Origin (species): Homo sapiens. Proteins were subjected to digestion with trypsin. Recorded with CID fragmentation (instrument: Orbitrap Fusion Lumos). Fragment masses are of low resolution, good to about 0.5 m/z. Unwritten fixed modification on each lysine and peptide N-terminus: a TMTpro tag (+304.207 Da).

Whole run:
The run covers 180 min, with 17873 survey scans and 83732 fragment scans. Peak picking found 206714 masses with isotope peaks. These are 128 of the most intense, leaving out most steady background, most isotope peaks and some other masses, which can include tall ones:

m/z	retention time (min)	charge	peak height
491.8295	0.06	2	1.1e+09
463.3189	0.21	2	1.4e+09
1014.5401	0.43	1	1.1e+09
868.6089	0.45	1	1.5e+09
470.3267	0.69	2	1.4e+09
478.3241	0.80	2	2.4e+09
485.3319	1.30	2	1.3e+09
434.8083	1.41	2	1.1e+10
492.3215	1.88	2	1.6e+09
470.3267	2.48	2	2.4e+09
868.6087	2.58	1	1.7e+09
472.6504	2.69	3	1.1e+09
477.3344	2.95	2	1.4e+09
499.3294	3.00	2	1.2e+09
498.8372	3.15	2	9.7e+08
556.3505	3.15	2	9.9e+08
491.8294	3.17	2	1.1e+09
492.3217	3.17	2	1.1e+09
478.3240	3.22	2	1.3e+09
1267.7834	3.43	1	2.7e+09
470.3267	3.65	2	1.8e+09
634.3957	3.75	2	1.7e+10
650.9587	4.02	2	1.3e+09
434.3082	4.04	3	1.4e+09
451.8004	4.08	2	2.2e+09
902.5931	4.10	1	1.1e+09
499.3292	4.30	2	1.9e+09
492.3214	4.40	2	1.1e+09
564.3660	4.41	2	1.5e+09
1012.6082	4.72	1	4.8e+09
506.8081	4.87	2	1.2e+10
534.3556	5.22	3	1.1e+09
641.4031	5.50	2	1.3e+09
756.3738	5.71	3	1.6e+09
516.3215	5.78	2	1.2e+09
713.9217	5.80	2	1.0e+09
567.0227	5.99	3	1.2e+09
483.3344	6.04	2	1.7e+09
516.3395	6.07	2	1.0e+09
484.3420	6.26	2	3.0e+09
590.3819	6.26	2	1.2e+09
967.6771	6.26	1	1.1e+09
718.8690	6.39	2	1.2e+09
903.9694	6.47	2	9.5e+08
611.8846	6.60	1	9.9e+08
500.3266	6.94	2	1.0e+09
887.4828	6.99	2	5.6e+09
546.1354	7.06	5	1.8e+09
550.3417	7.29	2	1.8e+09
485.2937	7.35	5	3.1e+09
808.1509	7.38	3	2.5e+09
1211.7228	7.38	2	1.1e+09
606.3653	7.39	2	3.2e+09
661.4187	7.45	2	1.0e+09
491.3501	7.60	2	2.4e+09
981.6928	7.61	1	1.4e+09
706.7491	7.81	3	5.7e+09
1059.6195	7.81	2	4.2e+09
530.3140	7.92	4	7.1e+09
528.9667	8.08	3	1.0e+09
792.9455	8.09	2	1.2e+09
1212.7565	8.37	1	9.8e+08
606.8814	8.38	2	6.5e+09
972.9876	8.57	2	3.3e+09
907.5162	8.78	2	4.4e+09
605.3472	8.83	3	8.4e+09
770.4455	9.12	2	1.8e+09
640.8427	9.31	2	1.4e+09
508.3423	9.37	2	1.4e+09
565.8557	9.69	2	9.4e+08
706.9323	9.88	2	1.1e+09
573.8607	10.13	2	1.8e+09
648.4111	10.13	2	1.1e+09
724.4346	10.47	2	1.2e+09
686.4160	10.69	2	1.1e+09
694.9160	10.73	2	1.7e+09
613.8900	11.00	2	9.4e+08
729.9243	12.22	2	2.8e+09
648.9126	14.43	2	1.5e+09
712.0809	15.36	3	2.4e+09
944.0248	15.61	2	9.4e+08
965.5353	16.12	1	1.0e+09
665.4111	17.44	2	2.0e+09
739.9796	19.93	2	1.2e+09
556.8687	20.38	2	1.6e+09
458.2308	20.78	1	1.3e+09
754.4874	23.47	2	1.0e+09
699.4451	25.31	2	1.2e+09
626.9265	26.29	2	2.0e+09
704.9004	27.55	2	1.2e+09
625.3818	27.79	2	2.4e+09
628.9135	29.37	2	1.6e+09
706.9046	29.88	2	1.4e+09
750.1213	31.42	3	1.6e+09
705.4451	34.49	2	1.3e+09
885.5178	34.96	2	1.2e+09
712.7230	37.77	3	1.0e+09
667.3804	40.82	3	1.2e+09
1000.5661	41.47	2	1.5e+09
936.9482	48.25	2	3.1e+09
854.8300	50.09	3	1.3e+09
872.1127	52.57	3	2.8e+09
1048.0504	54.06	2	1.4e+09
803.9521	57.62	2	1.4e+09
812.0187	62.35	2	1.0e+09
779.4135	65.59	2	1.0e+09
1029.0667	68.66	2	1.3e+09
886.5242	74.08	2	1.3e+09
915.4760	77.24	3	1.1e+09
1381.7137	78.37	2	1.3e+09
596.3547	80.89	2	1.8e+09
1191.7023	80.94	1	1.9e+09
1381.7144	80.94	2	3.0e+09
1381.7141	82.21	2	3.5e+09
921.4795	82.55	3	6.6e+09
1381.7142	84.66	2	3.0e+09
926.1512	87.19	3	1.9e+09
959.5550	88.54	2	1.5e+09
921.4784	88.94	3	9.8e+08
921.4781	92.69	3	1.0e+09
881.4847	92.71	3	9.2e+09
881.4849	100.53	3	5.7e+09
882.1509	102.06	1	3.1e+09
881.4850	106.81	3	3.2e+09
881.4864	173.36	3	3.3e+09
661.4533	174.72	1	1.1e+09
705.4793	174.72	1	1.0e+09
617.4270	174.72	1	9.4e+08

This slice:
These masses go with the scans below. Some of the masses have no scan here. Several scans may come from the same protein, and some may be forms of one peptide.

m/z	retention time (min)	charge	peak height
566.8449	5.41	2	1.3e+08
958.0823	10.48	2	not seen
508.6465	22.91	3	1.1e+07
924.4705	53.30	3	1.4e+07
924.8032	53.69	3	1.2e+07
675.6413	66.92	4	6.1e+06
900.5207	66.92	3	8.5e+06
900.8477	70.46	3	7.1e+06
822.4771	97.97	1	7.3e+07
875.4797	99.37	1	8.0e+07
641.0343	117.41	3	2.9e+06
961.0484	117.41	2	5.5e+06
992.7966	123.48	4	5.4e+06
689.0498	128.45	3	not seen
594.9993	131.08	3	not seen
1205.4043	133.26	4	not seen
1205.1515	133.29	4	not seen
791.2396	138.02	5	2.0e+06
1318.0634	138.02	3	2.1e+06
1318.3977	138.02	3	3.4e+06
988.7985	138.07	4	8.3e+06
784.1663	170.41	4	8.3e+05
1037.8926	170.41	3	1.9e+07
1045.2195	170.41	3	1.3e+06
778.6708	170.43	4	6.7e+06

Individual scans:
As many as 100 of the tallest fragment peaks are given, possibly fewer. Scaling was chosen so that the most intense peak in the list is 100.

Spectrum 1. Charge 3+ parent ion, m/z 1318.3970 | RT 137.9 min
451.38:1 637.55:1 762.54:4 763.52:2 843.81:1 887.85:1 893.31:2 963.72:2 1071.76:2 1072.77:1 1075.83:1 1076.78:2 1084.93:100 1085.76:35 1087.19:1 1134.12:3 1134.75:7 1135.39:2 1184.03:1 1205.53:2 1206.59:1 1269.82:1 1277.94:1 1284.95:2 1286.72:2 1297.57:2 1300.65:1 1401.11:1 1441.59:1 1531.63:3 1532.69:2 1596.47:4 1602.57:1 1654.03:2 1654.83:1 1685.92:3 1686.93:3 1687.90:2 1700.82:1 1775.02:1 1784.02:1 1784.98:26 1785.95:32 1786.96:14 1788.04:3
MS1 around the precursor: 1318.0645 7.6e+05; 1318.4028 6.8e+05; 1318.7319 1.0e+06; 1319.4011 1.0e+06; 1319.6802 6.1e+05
Call: MNIVPIVNTNDAVVPPAEPN(deam)SDLQGVNVISVK
Probability correct: 0.50
Other contenders: MNIVPIVNTNDAVVPPAEPNSDLQ(deam)GVNVISVK, probability 0.25; none of these, probability 0.25
From: Delta-1-pyrroline-5-carboxylate synthase (ALDH18A1, P54886), if the peptide is right
Peak labels (first sequence):
762.54	b4
763.52	b4 M+1
1084.93	y18^2
1134.75	y19^2
1596.47	y28^2
1685.92	b13
1686.93	b13 M+1
1784.98	b14
1785.95	b14 M+1

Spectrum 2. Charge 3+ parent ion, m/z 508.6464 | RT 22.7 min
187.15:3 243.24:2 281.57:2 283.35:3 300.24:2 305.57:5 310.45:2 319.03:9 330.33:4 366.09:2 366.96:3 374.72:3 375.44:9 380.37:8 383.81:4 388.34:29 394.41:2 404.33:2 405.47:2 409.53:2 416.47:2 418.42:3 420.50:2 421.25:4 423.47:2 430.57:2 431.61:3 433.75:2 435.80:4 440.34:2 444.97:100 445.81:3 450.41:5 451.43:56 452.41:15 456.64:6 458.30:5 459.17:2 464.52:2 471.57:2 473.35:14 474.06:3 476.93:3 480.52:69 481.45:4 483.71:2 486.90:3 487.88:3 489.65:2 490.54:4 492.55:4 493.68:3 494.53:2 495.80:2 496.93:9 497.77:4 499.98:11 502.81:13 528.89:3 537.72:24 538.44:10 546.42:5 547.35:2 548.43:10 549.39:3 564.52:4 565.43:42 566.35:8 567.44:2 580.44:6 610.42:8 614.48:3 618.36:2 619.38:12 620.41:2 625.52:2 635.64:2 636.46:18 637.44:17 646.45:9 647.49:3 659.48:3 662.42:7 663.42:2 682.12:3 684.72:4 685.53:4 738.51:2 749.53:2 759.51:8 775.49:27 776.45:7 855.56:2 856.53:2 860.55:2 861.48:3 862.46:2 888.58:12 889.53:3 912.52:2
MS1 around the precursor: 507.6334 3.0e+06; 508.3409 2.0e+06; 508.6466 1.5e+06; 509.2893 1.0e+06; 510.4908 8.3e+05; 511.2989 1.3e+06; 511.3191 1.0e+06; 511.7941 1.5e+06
Call: DEILLANK
Probability correct: 0.99
From: Delta-1-pyrroline-5-carboxylate synthase (ALDH18A1, P54886)
Peak labels:
319.03	y3^2
375.44	y4^2
388.34	b4^2
444.97	b5^2
451.43	y1
452.41	y1 M+1
480.52	b6^2
502.81	precursor-H2O^3
537.72	b7^2
548.43	y2-NH3
565.43	y2
566.35	y2 M+1
619.38	y3-NH3
620.41	y3-NH3 M+1
636.46	y3
662.42	b3
663.42	b3 M+1
749.53	y4
775.49	b4
776.45	b4 M+1
888.58	b5
889.53	b5 M+1

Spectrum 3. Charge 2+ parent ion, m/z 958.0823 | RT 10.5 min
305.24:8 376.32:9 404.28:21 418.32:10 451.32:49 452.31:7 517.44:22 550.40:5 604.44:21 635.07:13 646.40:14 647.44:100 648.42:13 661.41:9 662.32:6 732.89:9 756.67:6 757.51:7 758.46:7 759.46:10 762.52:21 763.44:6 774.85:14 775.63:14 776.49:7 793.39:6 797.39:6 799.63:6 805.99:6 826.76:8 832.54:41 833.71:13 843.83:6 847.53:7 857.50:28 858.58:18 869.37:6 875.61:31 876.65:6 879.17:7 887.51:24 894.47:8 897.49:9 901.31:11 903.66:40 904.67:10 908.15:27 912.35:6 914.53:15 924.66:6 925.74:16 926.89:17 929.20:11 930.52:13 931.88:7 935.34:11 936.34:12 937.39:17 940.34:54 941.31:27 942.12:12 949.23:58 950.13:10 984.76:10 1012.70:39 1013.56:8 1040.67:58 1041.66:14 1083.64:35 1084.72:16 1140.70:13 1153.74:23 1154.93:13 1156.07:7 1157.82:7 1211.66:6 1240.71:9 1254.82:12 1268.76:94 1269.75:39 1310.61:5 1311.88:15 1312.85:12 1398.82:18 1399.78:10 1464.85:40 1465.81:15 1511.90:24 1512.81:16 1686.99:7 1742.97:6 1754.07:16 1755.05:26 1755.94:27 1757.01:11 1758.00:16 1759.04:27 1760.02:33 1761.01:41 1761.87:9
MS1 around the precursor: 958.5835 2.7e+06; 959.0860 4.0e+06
Call: VLSGTIHAGQPVK
Probability correct: 0.99
From: 116 kDa U5 small nuclear ribonucleoprotein component (EFTUD2, Q15029)
Peak labels:
376.32	a1
404.28	b1
451.32	y1
517.44	b2
550.40	y2
604.44	b3
635.07	b10^2
647.44	y3
648.42	y3 M+1
661.41	b4
756.67	y12^2
757.51	y4-H2O
758.46	y4-NH3
762.52	b5
763.44	b5 M+1
775.63	y4
776.49	y4 M+1
832.54	y5
833.71	y5 M+1
847.53	a6
857.50	b6-H2O
858.58	b6-H2O M+1
875.61	b6
876.65	b6 M+1
903.66	y6
904.67	y6 M+1
949.23	precursor-H2O^2
1012.70	b7
1013.56	b7 M+1
1040.67	y7
1041.66	y7 M+1
1083.64	b8
1084.72	b8 M+1
1140.70	b9
1153.74	y8
1154.93	y8 M+1
1254.82	y9
1268.76	b10
1269.75	b10 M+1
1311.88	y10
1312.85	y10 M+1
1398.82	y11
1399.78	y11 M+1
1464.85	b12
1465.81	b12 M+1
1511.90	y12
1512.81	y12 M+1

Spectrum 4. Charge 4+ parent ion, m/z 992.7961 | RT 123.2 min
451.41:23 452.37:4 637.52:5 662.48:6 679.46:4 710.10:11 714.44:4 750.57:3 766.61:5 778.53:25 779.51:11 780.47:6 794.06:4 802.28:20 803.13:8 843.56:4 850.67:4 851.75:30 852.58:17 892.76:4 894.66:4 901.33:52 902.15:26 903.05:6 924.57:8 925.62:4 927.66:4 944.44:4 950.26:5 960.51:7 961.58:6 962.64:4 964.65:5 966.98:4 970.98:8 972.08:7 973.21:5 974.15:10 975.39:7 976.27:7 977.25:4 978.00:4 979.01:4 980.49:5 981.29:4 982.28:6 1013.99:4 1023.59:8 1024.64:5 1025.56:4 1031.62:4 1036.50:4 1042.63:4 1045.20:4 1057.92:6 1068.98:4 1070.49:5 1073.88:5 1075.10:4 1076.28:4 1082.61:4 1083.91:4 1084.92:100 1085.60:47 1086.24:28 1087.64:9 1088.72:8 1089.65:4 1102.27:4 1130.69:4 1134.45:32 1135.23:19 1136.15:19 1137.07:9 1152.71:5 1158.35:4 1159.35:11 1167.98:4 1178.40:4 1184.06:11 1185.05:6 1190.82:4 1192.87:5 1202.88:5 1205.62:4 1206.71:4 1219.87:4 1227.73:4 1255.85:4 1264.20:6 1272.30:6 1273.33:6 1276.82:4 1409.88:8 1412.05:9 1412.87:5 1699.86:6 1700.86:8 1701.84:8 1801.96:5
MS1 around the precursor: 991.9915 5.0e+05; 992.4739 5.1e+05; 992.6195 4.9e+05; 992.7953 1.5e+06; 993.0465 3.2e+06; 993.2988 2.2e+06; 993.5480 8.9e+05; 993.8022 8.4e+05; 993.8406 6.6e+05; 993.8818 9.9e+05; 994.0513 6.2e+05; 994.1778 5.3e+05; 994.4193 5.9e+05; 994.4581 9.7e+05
Call: M(ox)NIVPIVNTNDAVVPPAEPNSDLQGVNVISVK
Probability correct: 0.90
From: Delta-1-pyrroline-5-carboxylate synthase (ALDH18A1, P54886)
Peak labels:
451.41	y1
637.52	y3
679.46	b3
750.57	y4
778.53	b4
779.51	b4 M+1
802.28	b12^2
851.75	b13^2
901.33	b14^2
1084.92	y18^2
1087.64	b7
1134.45	y19^2
1184.06	y20^2
1276.82	y22^2

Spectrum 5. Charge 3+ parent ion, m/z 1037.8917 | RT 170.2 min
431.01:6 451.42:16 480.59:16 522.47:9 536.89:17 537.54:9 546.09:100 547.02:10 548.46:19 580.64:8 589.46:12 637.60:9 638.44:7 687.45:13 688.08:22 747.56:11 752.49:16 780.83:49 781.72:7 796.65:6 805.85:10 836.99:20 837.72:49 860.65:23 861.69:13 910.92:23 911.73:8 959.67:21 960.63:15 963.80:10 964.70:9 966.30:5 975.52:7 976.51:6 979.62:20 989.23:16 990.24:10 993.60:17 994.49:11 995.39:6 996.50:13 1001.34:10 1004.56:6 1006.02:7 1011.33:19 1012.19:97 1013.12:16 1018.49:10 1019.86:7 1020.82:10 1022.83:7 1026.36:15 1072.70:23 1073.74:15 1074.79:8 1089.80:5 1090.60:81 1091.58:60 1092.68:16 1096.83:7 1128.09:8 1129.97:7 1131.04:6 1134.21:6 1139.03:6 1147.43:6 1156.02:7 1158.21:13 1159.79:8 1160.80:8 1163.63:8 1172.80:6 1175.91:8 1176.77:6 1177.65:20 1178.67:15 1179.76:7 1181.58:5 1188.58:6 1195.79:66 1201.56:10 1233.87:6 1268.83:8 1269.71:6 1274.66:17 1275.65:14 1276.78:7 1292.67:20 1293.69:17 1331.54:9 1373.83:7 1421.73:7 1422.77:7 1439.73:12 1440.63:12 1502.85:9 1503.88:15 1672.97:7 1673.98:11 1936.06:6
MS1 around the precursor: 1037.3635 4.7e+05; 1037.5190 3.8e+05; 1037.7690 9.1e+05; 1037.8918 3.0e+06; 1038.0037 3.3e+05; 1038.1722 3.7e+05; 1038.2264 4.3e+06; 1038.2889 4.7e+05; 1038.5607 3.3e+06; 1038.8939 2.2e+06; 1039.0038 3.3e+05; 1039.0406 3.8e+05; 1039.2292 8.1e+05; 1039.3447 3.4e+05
Call: TDLLIVLSDVEGLFDSPPGSDDAK
Probability correct: 0.99
From: Delta-1-pyrroline-5-carboxylate synthase (ALDH18A1, P54886)
Peak labels:
451.42	y1
522.47	y2
546.09	y8^2
589.46	y9^2
687.45	b10^2
747.56	b4
752.49	y4
780.83	b12^2
805.85	y13^2
836.99	b13^2
860.65	b5
861.69	b5 M+1
959.67	b6
960.63	b6 M+1
975.52	y7-H2O
993.60	y7
994.49	y7 M+1
1020.82	y17^2
1072.70	b7
1073.74	b7 M+1
1090.60	y8
1091.58	y8 M+1
1128.09	b19-H2O^2
1159.79	b8
1160.80	b8 M+1
1177.65	y9
1178.67	y9 M+1
1274.66	y10-H2O or b9
1292.67	y10
1293.69	y10 M+1
1331.54	b23^2
1373.83	b10
1421.73	y11-H2O
1422.77	y11-NH3
1439.73	y11
1440.63	y11 M+1
1502.85	b11
1672.97	b13

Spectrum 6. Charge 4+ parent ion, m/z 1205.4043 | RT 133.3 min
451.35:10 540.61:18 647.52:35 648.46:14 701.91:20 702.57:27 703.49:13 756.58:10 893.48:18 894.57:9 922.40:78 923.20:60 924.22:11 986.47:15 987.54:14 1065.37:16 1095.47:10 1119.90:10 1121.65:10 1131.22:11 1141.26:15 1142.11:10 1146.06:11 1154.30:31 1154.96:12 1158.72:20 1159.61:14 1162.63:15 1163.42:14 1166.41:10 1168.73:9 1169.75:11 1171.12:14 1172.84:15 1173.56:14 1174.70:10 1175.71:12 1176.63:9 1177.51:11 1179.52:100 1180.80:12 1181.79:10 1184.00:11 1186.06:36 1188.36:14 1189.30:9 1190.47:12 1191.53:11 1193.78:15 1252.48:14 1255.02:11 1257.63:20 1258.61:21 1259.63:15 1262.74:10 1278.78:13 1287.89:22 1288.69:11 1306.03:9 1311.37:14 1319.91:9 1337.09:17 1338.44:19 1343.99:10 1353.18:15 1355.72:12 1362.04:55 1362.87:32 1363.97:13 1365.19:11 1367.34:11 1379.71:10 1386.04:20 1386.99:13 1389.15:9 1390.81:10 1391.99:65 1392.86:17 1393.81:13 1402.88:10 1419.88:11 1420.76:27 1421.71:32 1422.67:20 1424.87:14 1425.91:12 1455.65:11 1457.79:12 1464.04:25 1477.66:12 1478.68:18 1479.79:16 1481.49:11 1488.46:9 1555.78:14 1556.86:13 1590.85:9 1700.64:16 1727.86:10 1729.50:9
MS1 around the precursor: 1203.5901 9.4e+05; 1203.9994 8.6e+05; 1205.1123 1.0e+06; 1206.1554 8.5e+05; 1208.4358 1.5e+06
Call: YYPTAEEVYGPEVETIVQEEDTQPLTEPIIKPVK picked at isotope +1
Probability correct: 0.50
Other contenders: YYPTAEEVYGPEVETIVQ(deam)EEDTQPLTEPIIKPVK, probability 0.15; YYPTAEEVYGPEVETIVQEEDTQ(deam)PLTEPIIKPVK, probability 0.15; none of these, probability 0.20
From: 116 kDa U5 small nuclear ribonucleoprotein component (EFTUD2, Q15029)
Peak labels (first sequence):
451.35	y1
540.61	y4^2
647.52	y3
648.46	y3 M+1
922.40	y11^2
1158.72	b7
1159.61	b7 M+1
1257.63	b8
1306.03	y6
1337.09	y18^2
1386.04	y7-NH3
1386.99	y7-NH3 M+1
1402.88	y7
1420.76	b9
1477.66	b10
1488.46	b23^2

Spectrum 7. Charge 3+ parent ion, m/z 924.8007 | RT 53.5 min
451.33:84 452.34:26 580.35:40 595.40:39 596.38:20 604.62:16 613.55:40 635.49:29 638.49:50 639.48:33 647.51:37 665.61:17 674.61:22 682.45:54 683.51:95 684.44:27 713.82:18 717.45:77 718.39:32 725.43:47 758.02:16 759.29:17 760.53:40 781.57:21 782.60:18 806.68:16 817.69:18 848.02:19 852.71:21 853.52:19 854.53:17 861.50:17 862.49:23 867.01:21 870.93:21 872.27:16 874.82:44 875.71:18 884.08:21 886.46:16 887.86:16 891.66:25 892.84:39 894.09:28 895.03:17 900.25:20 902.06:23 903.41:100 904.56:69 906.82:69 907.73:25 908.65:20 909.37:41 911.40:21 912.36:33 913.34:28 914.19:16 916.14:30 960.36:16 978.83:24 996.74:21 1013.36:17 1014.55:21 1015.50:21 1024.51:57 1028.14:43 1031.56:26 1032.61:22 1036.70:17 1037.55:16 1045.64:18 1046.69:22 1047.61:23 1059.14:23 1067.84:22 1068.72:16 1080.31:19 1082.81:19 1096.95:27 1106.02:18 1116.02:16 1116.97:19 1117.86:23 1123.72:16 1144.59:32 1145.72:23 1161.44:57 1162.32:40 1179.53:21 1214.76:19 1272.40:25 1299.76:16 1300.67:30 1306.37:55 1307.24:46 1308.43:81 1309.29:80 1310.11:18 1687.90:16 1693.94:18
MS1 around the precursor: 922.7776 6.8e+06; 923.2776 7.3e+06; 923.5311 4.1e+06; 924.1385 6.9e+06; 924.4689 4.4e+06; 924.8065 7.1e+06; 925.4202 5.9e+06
Call: GFESPSDNSSAMLLQ(deam)WHEK
Probability correct: 0.55
Other contenders: GFESPSDNSSAMLLQWHEK picked at isotope +1, probability 0.25; GFESPSDN(deam)SSAMLLQWHEK, probability 0.10
From: Actin-related protein 2/3 complex subunit 5 (ARPC5, O15511)
Peak labels (first sequence):
451.33	y1
452.34	y1 M+1
580.35	y2
613.55	b9^2
638.49	b3
683.51	b11-H2O^2 or y15^3
717.45	y3
718.39	y3 M+1
725.43	b4
758.02	b12^2
870.93	b14^2
874.82	y12^2
886.46	y4-NH3
903.41	y4
904.56	y4 M+1
909.37	b6
1014.55	y5-H2O
1024.51	b7 or y15^2
1096.95	b17^2
1161.44	b18^2

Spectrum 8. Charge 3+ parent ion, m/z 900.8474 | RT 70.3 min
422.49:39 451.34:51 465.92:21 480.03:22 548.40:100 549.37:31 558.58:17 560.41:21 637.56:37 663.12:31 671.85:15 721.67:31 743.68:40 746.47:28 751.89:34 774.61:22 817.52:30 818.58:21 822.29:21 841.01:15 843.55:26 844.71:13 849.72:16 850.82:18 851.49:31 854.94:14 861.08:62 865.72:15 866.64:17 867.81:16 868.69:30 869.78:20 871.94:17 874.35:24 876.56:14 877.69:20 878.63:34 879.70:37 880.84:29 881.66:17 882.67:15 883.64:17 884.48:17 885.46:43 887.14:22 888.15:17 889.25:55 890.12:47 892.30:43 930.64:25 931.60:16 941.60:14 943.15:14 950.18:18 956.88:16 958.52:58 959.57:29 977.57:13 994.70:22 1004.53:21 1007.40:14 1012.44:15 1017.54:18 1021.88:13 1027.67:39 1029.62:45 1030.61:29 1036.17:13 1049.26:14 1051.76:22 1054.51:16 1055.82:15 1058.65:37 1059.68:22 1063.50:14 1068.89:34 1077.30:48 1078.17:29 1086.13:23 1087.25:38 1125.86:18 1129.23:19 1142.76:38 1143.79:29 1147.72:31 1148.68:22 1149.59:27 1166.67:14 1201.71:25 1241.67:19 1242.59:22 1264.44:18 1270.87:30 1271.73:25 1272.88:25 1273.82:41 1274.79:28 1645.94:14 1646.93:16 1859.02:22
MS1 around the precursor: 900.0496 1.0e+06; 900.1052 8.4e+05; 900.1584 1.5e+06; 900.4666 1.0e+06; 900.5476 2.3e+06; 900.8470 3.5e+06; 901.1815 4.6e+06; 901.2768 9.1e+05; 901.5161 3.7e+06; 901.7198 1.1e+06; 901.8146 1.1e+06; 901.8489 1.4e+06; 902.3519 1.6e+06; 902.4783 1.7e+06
Call: AALWALQGGTSVVIAN(deam)GTHPK
Probability correct: 0.95
From: Delta-1-pyrroline-5-carboxylate synthase (ALDH18A1, P54886)
Peak labels:
422.49	y5^2
451.34	y1
480.03	y6^2
548.40	y2
549.37	y2 M+1
560.41	b3
637.56	b10^2
721.67	b12-H2O^2
746.47	b4
817.52	b5
818.58	b5 M+1
822.29	y14^2
843.55	y5
844.71	y5 M+1
871.94	b15^2
930.64	b6
931.60	b6 M+1
958.52	y6
959.57	y6 M+1
1029.62	y7
1030.61	y7 M+1
1058.65	b7
1059.68	b7 M+1
1077.30	b19^2
1125.86	b20^2
1142.76	y8
1143.79	y8 M+1
1241.67	y9
1273.82	b10
1274.79	b10 M+1

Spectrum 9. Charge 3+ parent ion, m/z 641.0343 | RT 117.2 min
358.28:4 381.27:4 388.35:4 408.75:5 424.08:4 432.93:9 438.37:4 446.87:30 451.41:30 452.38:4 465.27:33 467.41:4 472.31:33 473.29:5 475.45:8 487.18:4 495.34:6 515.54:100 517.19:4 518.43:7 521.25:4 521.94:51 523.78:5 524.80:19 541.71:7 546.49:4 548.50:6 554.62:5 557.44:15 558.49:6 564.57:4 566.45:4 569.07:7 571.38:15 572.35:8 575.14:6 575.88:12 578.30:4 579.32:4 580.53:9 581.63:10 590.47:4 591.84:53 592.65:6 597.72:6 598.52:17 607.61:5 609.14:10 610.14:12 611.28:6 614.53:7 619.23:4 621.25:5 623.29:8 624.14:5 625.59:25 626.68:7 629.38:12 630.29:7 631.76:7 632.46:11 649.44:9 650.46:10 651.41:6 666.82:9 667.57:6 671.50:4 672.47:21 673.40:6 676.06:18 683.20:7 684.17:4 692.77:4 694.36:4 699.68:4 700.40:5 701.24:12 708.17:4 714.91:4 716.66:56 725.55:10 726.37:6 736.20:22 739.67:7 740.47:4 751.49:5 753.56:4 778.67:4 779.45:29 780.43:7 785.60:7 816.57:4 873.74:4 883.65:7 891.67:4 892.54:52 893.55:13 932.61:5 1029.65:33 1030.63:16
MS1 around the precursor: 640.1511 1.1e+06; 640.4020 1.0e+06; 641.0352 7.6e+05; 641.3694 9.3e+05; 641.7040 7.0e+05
Call: SWSNIPFITVPLSR
Probability correct: 0.99
From: Delta-1-pyrroline-5-carboxylate synthase (ALDH18A1, P54886)
Peak labels:
472.31	y4
473.29	y4 M+1
515.54	y9^2
571.38	y5
578.30	b2
625.59	b8^2
672.47	y6
673.40	y6 M+1
676.06	b9^2
716.66	b10-H2O^2
725.55	b10^2
779.45	b4
780.43	b4 M+1
785.60	y7
892.54	b5
893.55	b5 M+1
932.61	y8
1029.65	y9
1030.63	y9 M+1

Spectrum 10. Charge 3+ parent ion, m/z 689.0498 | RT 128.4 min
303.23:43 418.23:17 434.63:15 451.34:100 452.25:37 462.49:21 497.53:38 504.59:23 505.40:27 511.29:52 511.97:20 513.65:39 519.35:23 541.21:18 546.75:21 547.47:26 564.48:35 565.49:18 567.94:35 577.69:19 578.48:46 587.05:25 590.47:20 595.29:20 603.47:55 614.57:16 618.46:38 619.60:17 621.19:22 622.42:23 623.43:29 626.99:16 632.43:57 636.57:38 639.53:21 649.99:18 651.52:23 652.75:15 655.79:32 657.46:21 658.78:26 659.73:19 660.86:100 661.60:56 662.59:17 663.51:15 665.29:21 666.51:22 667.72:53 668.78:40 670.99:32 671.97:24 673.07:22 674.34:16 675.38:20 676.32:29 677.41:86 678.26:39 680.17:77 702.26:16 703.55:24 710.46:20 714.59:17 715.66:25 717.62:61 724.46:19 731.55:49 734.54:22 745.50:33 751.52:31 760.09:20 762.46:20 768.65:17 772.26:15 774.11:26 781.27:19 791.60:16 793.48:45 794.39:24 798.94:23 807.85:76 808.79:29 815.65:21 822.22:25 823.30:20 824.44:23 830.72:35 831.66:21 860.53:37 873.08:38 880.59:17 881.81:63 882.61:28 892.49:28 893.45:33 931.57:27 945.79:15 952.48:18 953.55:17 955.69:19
Call: AEIIHH(ox)LADLLTDQR
Probability correct: 0.70
Other contenders: AEIIH(ox)HLADLLTDQR, probability 0.20
From: Delta-1-pyrroline-5-carboxylate synthase (ALDH18A1, P54886)
Peak labels (first sequence):
303.23	y2
418.23	y3
505.40	b2
519.35	y4
567.94	b7^2
603.47	b8^2
618.46	b3
619.60	b3 M+1
632.43	y5
660.86	b9^2
717.62	b10^2
724.46	y12^2
731.55	b4
745.50	y6
774.11	b11^2
781.27	y13^2
860.53	y7
931.57	y8

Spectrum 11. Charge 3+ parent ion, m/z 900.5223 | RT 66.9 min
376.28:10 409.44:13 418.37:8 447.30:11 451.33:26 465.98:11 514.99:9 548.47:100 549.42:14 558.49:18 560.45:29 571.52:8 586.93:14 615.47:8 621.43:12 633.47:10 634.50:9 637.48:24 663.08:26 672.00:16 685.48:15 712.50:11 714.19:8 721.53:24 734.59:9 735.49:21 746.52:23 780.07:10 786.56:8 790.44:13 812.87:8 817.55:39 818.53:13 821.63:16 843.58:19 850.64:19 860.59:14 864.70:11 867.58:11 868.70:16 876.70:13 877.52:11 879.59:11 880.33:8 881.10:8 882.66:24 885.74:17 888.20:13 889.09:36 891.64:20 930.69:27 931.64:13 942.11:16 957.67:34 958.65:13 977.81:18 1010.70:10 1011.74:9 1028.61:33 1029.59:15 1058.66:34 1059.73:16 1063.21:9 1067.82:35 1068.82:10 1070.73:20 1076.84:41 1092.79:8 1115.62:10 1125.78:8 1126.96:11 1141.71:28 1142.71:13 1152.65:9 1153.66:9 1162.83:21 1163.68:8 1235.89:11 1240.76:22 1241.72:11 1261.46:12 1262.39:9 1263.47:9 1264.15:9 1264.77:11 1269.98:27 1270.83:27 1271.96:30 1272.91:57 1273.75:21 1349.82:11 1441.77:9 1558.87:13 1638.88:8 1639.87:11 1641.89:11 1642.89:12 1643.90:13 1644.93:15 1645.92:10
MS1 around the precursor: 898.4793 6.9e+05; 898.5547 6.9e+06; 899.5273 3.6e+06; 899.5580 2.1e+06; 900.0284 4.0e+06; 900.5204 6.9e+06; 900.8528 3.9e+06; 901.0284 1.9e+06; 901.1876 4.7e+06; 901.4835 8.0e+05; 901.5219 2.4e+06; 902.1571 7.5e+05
Relative to scan 8, the neutral mass is about 0.98 Da lighter. Shared peaks include that scan's b5, b6, b7, b10^2, b19^2, y1, y2 and y5.
Call: AALWALQGGTSVVIANGTHPK
Probability correct: 0.99
From: Delta-1-pyrroline-5-carboxylate synthase (ALDH18A1, P54886)
Peak labels:
376.28	b1
447.30	b2
451.33	y1
514.99	y7^2
548.47	y2
549.42	y2 M+1
560.45	b3
571.52	y8^2
637.48	b10^2
685.48	y3
714.19	y11^2 or y18^3
746.52	b4
780.07	b13^2
786.56	y4
817.55	b5
818.53	b5 M+1
821.63	y14^2
843.58	y5
885.74	y15^2
930.69	b6
931.64	b6 M+1
942.11	y16^2
957.67	y6 or b17^2
977.81	y17^2
1028.61	y7
1029.59	y7 M+1
1058.66	b7
1059.73	b7 M+1
1067.82	b19-H2O^2
1070.73	y18^2
1076.84	b19^2
1115.62	b8
1141.71	y8
1142.71	y8 M+1
1162.83	y20^2
1240.76	y9
1241.72	y9 M+1
1558.87	b13
1641.89	y14
1642.89	y14 M+1

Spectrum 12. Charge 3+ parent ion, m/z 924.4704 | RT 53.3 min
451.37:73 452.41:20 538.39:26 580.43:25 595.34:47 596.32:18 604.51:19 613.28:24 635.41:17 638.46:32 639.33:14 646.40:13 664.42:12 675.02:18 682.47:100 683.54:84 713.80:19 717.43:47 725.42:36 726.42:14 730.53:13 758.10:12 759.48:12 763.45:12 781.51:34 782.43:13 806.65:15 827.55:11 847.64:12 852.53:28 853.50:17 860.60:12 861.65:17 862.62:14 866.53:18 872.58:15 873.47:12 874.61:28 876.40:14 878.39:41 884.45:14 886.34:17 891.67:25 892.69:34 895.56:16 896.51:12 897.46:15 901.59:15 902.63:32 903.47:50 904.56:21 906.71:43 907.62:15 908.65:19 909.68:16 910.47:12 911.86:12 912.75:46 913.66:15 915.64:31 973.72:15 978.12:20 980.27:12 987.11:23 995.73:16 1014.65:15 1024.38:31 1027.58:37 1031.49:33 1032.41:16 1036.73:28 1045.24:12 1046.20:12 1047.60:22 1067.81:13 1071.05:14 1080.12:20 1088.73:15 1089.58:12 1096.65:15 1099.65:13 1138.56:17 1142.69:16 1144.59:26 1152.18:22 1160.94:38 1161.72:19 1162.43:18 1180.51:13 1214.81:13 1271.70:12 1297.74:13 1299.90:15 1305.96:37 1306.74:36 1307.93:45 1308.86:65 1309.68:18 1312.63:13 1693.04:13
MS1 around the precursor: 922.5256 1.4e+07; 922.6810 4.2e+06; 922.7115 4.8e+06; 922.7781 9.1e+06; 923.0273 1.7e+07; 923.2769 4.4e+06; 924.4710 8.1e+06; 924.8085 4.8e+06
Call: GFESPSDNSSAMLLQWHEK
Probability correct: 0.99
From: Actin-related protein 2/3 complex subunit 5 (ARPC5, O15511)
Peak labels:
451.37	y1
452.41	y1 M+1
580.43	y2
613.28	b9^2
638.46	b3
639.33	b3 M+1
717.43	y3
725.42	b4
726.42	b4 M+1
730.53	y9^2
758.10	b12^2
874.61	y12^2
903.47	y4
904.56	y4 M+1
1024.38	y15^2 or b7
1031.49	y5
1032.41	y5 M+1
1067.81	y16^2
1096.65	b17^2
1138.56	b8
1144.59	y6
1152.18	b18-H2O^2
1160.94	b18^2
1312.63	b10

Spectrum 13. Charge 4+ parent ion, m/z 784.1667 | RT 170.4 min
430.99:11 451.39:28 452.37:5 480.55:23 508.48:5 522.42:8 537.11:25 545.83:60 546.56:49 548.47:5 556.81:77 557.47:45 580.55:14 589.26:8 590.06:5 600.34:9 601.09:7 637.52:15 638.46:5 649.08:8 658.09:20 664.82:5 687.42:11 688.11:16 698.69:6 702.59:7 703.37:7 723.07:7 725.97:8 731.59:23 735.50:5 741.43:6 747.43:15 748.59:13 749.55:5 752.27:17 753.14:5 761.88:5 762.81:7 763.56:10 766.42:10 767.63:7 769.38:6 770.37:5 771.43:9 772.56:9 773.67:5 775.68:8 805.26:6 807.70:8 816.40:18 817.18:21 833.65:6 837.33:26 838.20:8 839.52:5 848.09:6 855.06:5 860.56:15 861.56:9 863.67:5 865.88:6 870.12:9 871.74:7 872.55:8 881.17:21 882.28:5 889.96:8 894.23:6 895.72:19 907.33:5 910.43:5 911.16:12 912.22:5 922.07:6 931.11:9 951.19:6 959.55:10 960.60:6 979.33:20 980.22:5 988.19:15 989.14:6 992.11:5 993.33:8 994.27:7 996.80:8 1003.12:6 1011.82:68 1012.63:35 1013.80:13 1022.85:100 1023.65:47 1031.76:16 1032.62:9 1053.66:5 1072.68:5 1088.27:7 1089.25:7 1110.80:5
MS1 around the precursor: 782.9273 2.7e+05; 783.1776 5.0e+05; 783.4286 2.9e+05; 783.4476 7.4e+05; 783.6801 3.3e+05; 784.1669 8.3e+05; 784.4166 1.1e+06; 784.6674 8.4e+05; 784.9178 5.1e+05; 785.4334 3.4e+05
Relative to scan 5, this peptide measures about 21.98 Da heavier. Shared peaks include that scan's b4, b5, b6, b13^2, y1, y2 and y8^2. Shifted by that mass, divided by the ion's charge: scan 5's y13^2 to 816.40, y17^2 to 1031.76.
Call: TDLLIVLSDVEGLFDSPPGSDDAK plus a sodium ion in place of a proton (+21.982 Da), site not determined
Probability correct: 0.90
From: Delta-1-pyrroline-5-carboxylate synthase (ALDH18A1, P54886)
Peak labels:
451.39	y1
452.37	y1 M+1
522.42	y2
545.83	y8^2
637.52	y3
638.46	y3 M+1
658.09	y10^2
731.59	y11^2
747.43	b4
816.40	y13^2
837.33	b13^2
839.52	y5
860.56	b5
861.56	b5 M+1
881.17	y14^2
959.55	b6
960.60	b6 M+1
979.33	b15^2 or y16-H2O^2
988.19	y16^2
1022.85	b16^2
1031.76	y17^2

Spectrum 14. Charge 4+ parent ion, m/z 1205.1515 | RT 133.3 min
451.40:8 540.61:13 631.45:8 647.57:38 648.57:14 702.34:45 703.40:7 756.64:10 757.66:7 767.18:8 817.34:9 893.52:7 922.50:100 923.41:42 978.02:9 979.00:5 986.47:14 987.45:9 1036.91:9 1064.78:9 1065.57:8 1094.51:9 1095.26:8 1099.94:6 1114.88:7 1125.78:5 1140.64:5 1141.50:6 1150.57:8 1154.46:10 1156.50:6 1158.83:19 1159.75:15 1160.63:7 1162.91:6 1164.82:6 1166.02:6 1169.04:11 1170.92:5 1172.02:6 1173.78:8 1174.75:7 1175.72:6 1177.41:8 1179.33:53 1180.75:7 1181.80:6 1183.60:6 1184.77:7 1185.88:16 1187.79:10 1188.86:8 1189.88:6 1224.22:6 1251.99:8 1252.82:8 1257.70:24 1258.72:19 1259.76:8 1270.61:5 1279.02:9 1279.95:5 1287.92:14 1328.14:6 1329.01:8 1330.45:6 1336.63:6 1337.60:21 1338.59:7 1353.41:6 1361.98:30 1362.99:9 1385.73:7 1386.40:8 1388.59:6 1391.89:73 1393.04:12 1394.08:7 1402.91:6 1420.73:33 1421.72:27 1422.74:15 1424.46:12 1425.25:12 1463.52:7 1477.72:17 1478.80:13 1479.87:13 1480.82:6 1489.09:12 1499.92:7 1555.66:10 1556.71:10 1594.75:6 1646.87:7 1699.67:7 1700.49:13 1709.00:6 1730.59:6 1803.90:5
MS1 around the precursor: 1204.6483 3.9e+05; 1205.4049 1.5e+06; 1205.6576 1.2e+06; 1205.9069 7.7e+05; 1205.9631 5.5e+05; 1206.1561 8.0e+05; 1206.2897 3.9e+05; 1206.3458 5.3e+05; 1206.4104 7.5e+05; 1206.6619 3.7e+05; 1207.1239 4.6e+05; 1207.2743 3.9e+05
Call: YYPTAEEVYGPEVETIVQEEDTQPLTEPIIKPVK
Probability correct: 0.99
From: 116 kDa U5 small nuclear ribonucleoprotein component (EFTUD2, Q15029)
Peak labels:
451.40	y1
540.61	y4^2
631.45	b2
647.57	y3
648.57	y3 M+1
702.34	y7^2
817.34	y9^2
922.50	y11^2
986.47	y12^2
1036.91	y13^2
1094.51	y14^2
1140.64	b7-H2O
1158.83	y15^2 or b7
1251.99	b19^2
1257.70	b8
1258.72	b8 M+1
1420.73	b9
1421.72	b9 M+1
1424.46	b22^2
1477.72	b10
1478.80	b10 M+1

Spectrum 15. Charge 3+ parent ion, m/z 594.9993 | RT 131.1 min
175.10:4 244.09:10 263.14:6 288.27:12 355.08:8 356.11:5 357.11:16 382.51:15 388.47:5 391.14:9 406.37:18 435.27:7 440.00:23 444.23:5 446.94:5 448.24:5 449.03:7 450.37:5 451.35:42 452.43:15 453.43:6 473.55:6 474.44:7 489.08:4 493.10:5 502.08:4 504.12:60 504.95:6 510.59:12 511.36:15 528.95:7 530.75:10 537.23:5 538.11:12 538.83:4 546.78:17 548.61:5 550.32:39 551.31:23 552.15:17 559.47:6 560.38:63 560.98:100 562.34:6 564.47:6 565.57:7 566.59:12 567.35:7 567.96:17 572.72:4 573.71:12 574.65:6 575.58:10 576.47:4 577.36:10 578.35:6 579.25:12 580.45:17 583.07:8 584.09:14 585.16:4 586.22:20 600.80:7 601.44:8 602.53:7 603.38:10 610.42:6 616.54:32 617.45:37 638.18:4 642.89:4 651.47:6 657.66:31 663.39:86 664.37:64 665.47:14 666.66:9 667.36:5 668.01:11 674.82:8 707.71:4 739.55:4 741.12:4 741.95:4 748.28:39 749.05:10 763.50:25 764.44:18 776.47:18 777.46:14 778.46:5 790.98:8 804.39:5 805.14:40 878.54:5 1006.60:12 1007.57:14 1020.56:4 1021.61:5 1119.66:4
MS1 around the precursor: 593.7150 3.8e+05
Call: TPLFDQIIDM(ox)LR picked at isotope +1
Probability correct: 0.65
Other contenders: TPLFDQ(deam)IIDM(ox)LR, probability 0.30
From: Delta-1-pyrroline-5-carboxylate synthase (ALDH18A1, P54886)
Peak labels (first sequence):
175.10	y1
288.27	y2
406.37	b1
435.27	y3
504.12	b6^2
510.59	y8^2
550.32	y4
560.38	b7^2
584.09	y9^2
616.54	b3
663.39	y5
748.28	b10^2
763.50	b4
776.47	y6
878.54	b5
1006.60	b6
1119.66	b7

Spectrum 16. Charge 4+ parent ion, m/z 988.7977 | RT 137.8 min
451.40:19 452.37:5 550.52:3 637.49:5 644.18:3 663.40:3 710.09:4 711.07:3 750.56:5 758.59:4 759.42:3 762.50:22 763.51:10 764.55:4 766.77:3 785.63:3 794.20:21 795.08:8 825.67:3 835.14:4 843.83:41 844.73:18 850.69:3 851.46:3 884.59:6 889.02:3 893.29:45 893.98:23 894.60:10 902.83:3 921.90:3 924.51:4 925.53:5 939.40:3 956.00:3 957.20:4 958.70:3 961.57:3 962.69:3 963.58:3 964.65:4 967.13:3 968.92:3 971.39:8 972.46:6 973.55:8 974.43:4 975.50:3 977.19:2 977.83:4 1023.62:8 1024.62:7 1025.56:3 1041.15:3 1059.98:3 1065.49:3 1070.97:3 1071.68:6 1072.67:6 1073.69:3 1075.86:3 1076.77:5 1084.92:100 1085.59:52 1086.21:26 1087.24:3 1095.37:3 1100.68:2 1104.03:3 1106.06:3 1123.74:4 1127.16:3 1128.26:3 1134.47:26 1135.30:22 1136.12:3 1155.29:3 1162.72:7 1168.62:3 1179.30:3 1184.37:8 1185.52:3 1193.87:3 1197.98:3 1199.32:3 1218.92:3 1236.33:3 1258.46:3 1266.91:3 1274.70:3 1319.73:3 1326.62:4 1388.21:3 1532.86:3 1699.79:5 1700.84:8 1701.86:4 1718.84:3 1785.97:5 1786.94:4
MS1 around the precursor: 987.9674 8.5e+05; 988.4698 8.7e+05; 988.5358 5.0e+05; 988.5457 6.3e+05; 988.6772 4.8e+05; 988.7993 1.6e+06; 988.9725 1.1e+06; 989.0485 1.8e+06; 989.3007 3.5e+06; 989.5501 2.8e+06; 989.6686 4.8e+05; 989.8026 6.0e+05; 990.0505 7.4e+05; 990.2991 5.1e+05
Against scan 4, this peptide measures about 15.99 Da lighter. The peaks in common include scan 4's y1, y3, y4, y18^2 and y19^2. Moved by the same mass, divided by the ion's charge: that scan's b3 to 663.40, b4 to 762.50, b7 to 1071.68, b12^2 to 794.20, b13^2 to 843.83.
Call: MNIVPIVNTNDAVVPPAEPNSDLQGVNVISVK
Probability correct: 0.90
From: Delta-1-pyrroline-5-carboxylate synthase (ALDH18A1, P54886)
Peak labels:
451.40	y1
452.37	y1 M+1
637.49	y3
663.40	b3
750.56	y4
762.50	b4
763.51	b4 M+1
794.20	b12^2
843.83	b13^2
893.29	b14^2
963.58	y6
1071.68	b7
1084.92	y18^2
1134.47	y19^2

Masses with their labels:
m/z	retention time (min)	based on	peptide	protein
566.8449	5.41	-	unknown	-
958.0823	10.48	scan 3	VLSGTIHAGQPVK	EFTUD2
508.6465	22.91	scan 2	DEILLANK	ALDH18A1
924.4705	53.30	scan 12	GFESPSDNSSAMLLQWHEK	ARPC5
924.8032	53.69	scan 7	GFESPSDNSSAMLLQ(deam)WHEK (modification uncertain)	ARPC5
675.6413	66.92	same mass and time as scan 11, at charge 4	AALWALQGGTSVVIANGTHPK	ALDH18A1
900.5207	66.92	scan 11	AALWALQGGTSVVIANGTHPK	ALDH18A1
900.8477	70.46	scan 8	AALWALQGGTSVVIAN(deam)GTHPK	ALDH18A1
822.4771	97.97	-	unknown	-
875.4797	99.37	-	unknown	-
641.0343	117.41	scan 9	SWSNIPFITVPLSR	ALDH18A1
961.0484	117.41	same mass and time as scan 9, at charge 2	SWSNIPFITVPLSR	ALDH18A1
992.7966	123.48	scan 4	M(ox)NIVPIVNTNDAVVPPAEPNSDLQGVNVISVK	ALDH18A1
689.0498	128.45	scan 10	AEIIHH(ox)LADLLTDQR (site uncertain)	ALDH18A1
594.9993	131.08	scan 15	TPLFDQIIDM(ox)LR picked at isotope +1 (uncertain)	ALDH18A1
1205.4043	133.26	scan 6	YYPTAEEVYGPEVETIVQEEDTQPLTEPIIKPVK picked at isotope +1 (modification uncertain)	EFTUD2
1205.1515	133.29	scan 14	YYPTAEEVYGPEVETIVQEEDTQPLTEPIIKPVK	EFTUD2
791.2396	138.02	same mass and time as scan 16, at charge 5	MNIVPIVNTNDAVVPPAEPNSDLQGVNVISVK	ALDH18A1
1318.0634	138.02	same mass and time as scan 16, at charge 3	MNIVPIVNTNDAVVPPAEPNSDLQGVNVISVK	ALDH18A1
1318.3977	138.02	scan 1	MNIVPIVNTNDAVVPPAEPN(deam)SDLQGVNVISVK (only a guess)	ALDH18A1, if the peptide is right
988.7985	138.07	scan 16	MNIVPIVNTNDAVVPPAEPNSDLQGVNVISVK	ALDH18A1
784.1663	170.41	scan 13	TDLLIVLSDVEGLFDSPPGSDDAK plus a sodium ion in place of a proton (+21.982 Da), site not determined	ALDH18A1
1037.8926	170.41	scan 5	TDLLIVLSDVEGLFDSPPGSDDAK	ALDH18A1
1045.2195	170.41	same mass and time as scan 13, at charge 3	TDLLIVLSDVEGLFDSPPGSDDAK and a sodium ion in place of a proton (+21.982 Da), position not fixed by the fragments	ALDH18A1
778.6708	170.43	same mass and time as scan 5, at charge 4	TDLLIVLSDVEGLFDSPPGSDDAK	ALDH18A1

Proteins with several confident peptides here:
- Scans 2, 4, 5, 8, 9, 10, 11, 13, 15 and 16: 7 peptides of Delta-1-pyrroline-5-carboxylate synthase (ALDH18A1, P54886). These scans cover residues 42-55, 213-244, 259-282, 314-334, 386-408 and 627-638 of its 795 residues. Scan 1 may belong here too.
- Scans 3, 6 and 14: 2 peptides of 116 kDa U5 small nuclear ribonucleoprotein component (EFTUD2, Q15029). These scans cover residues 65-98 and 496-508 of its 972 residues.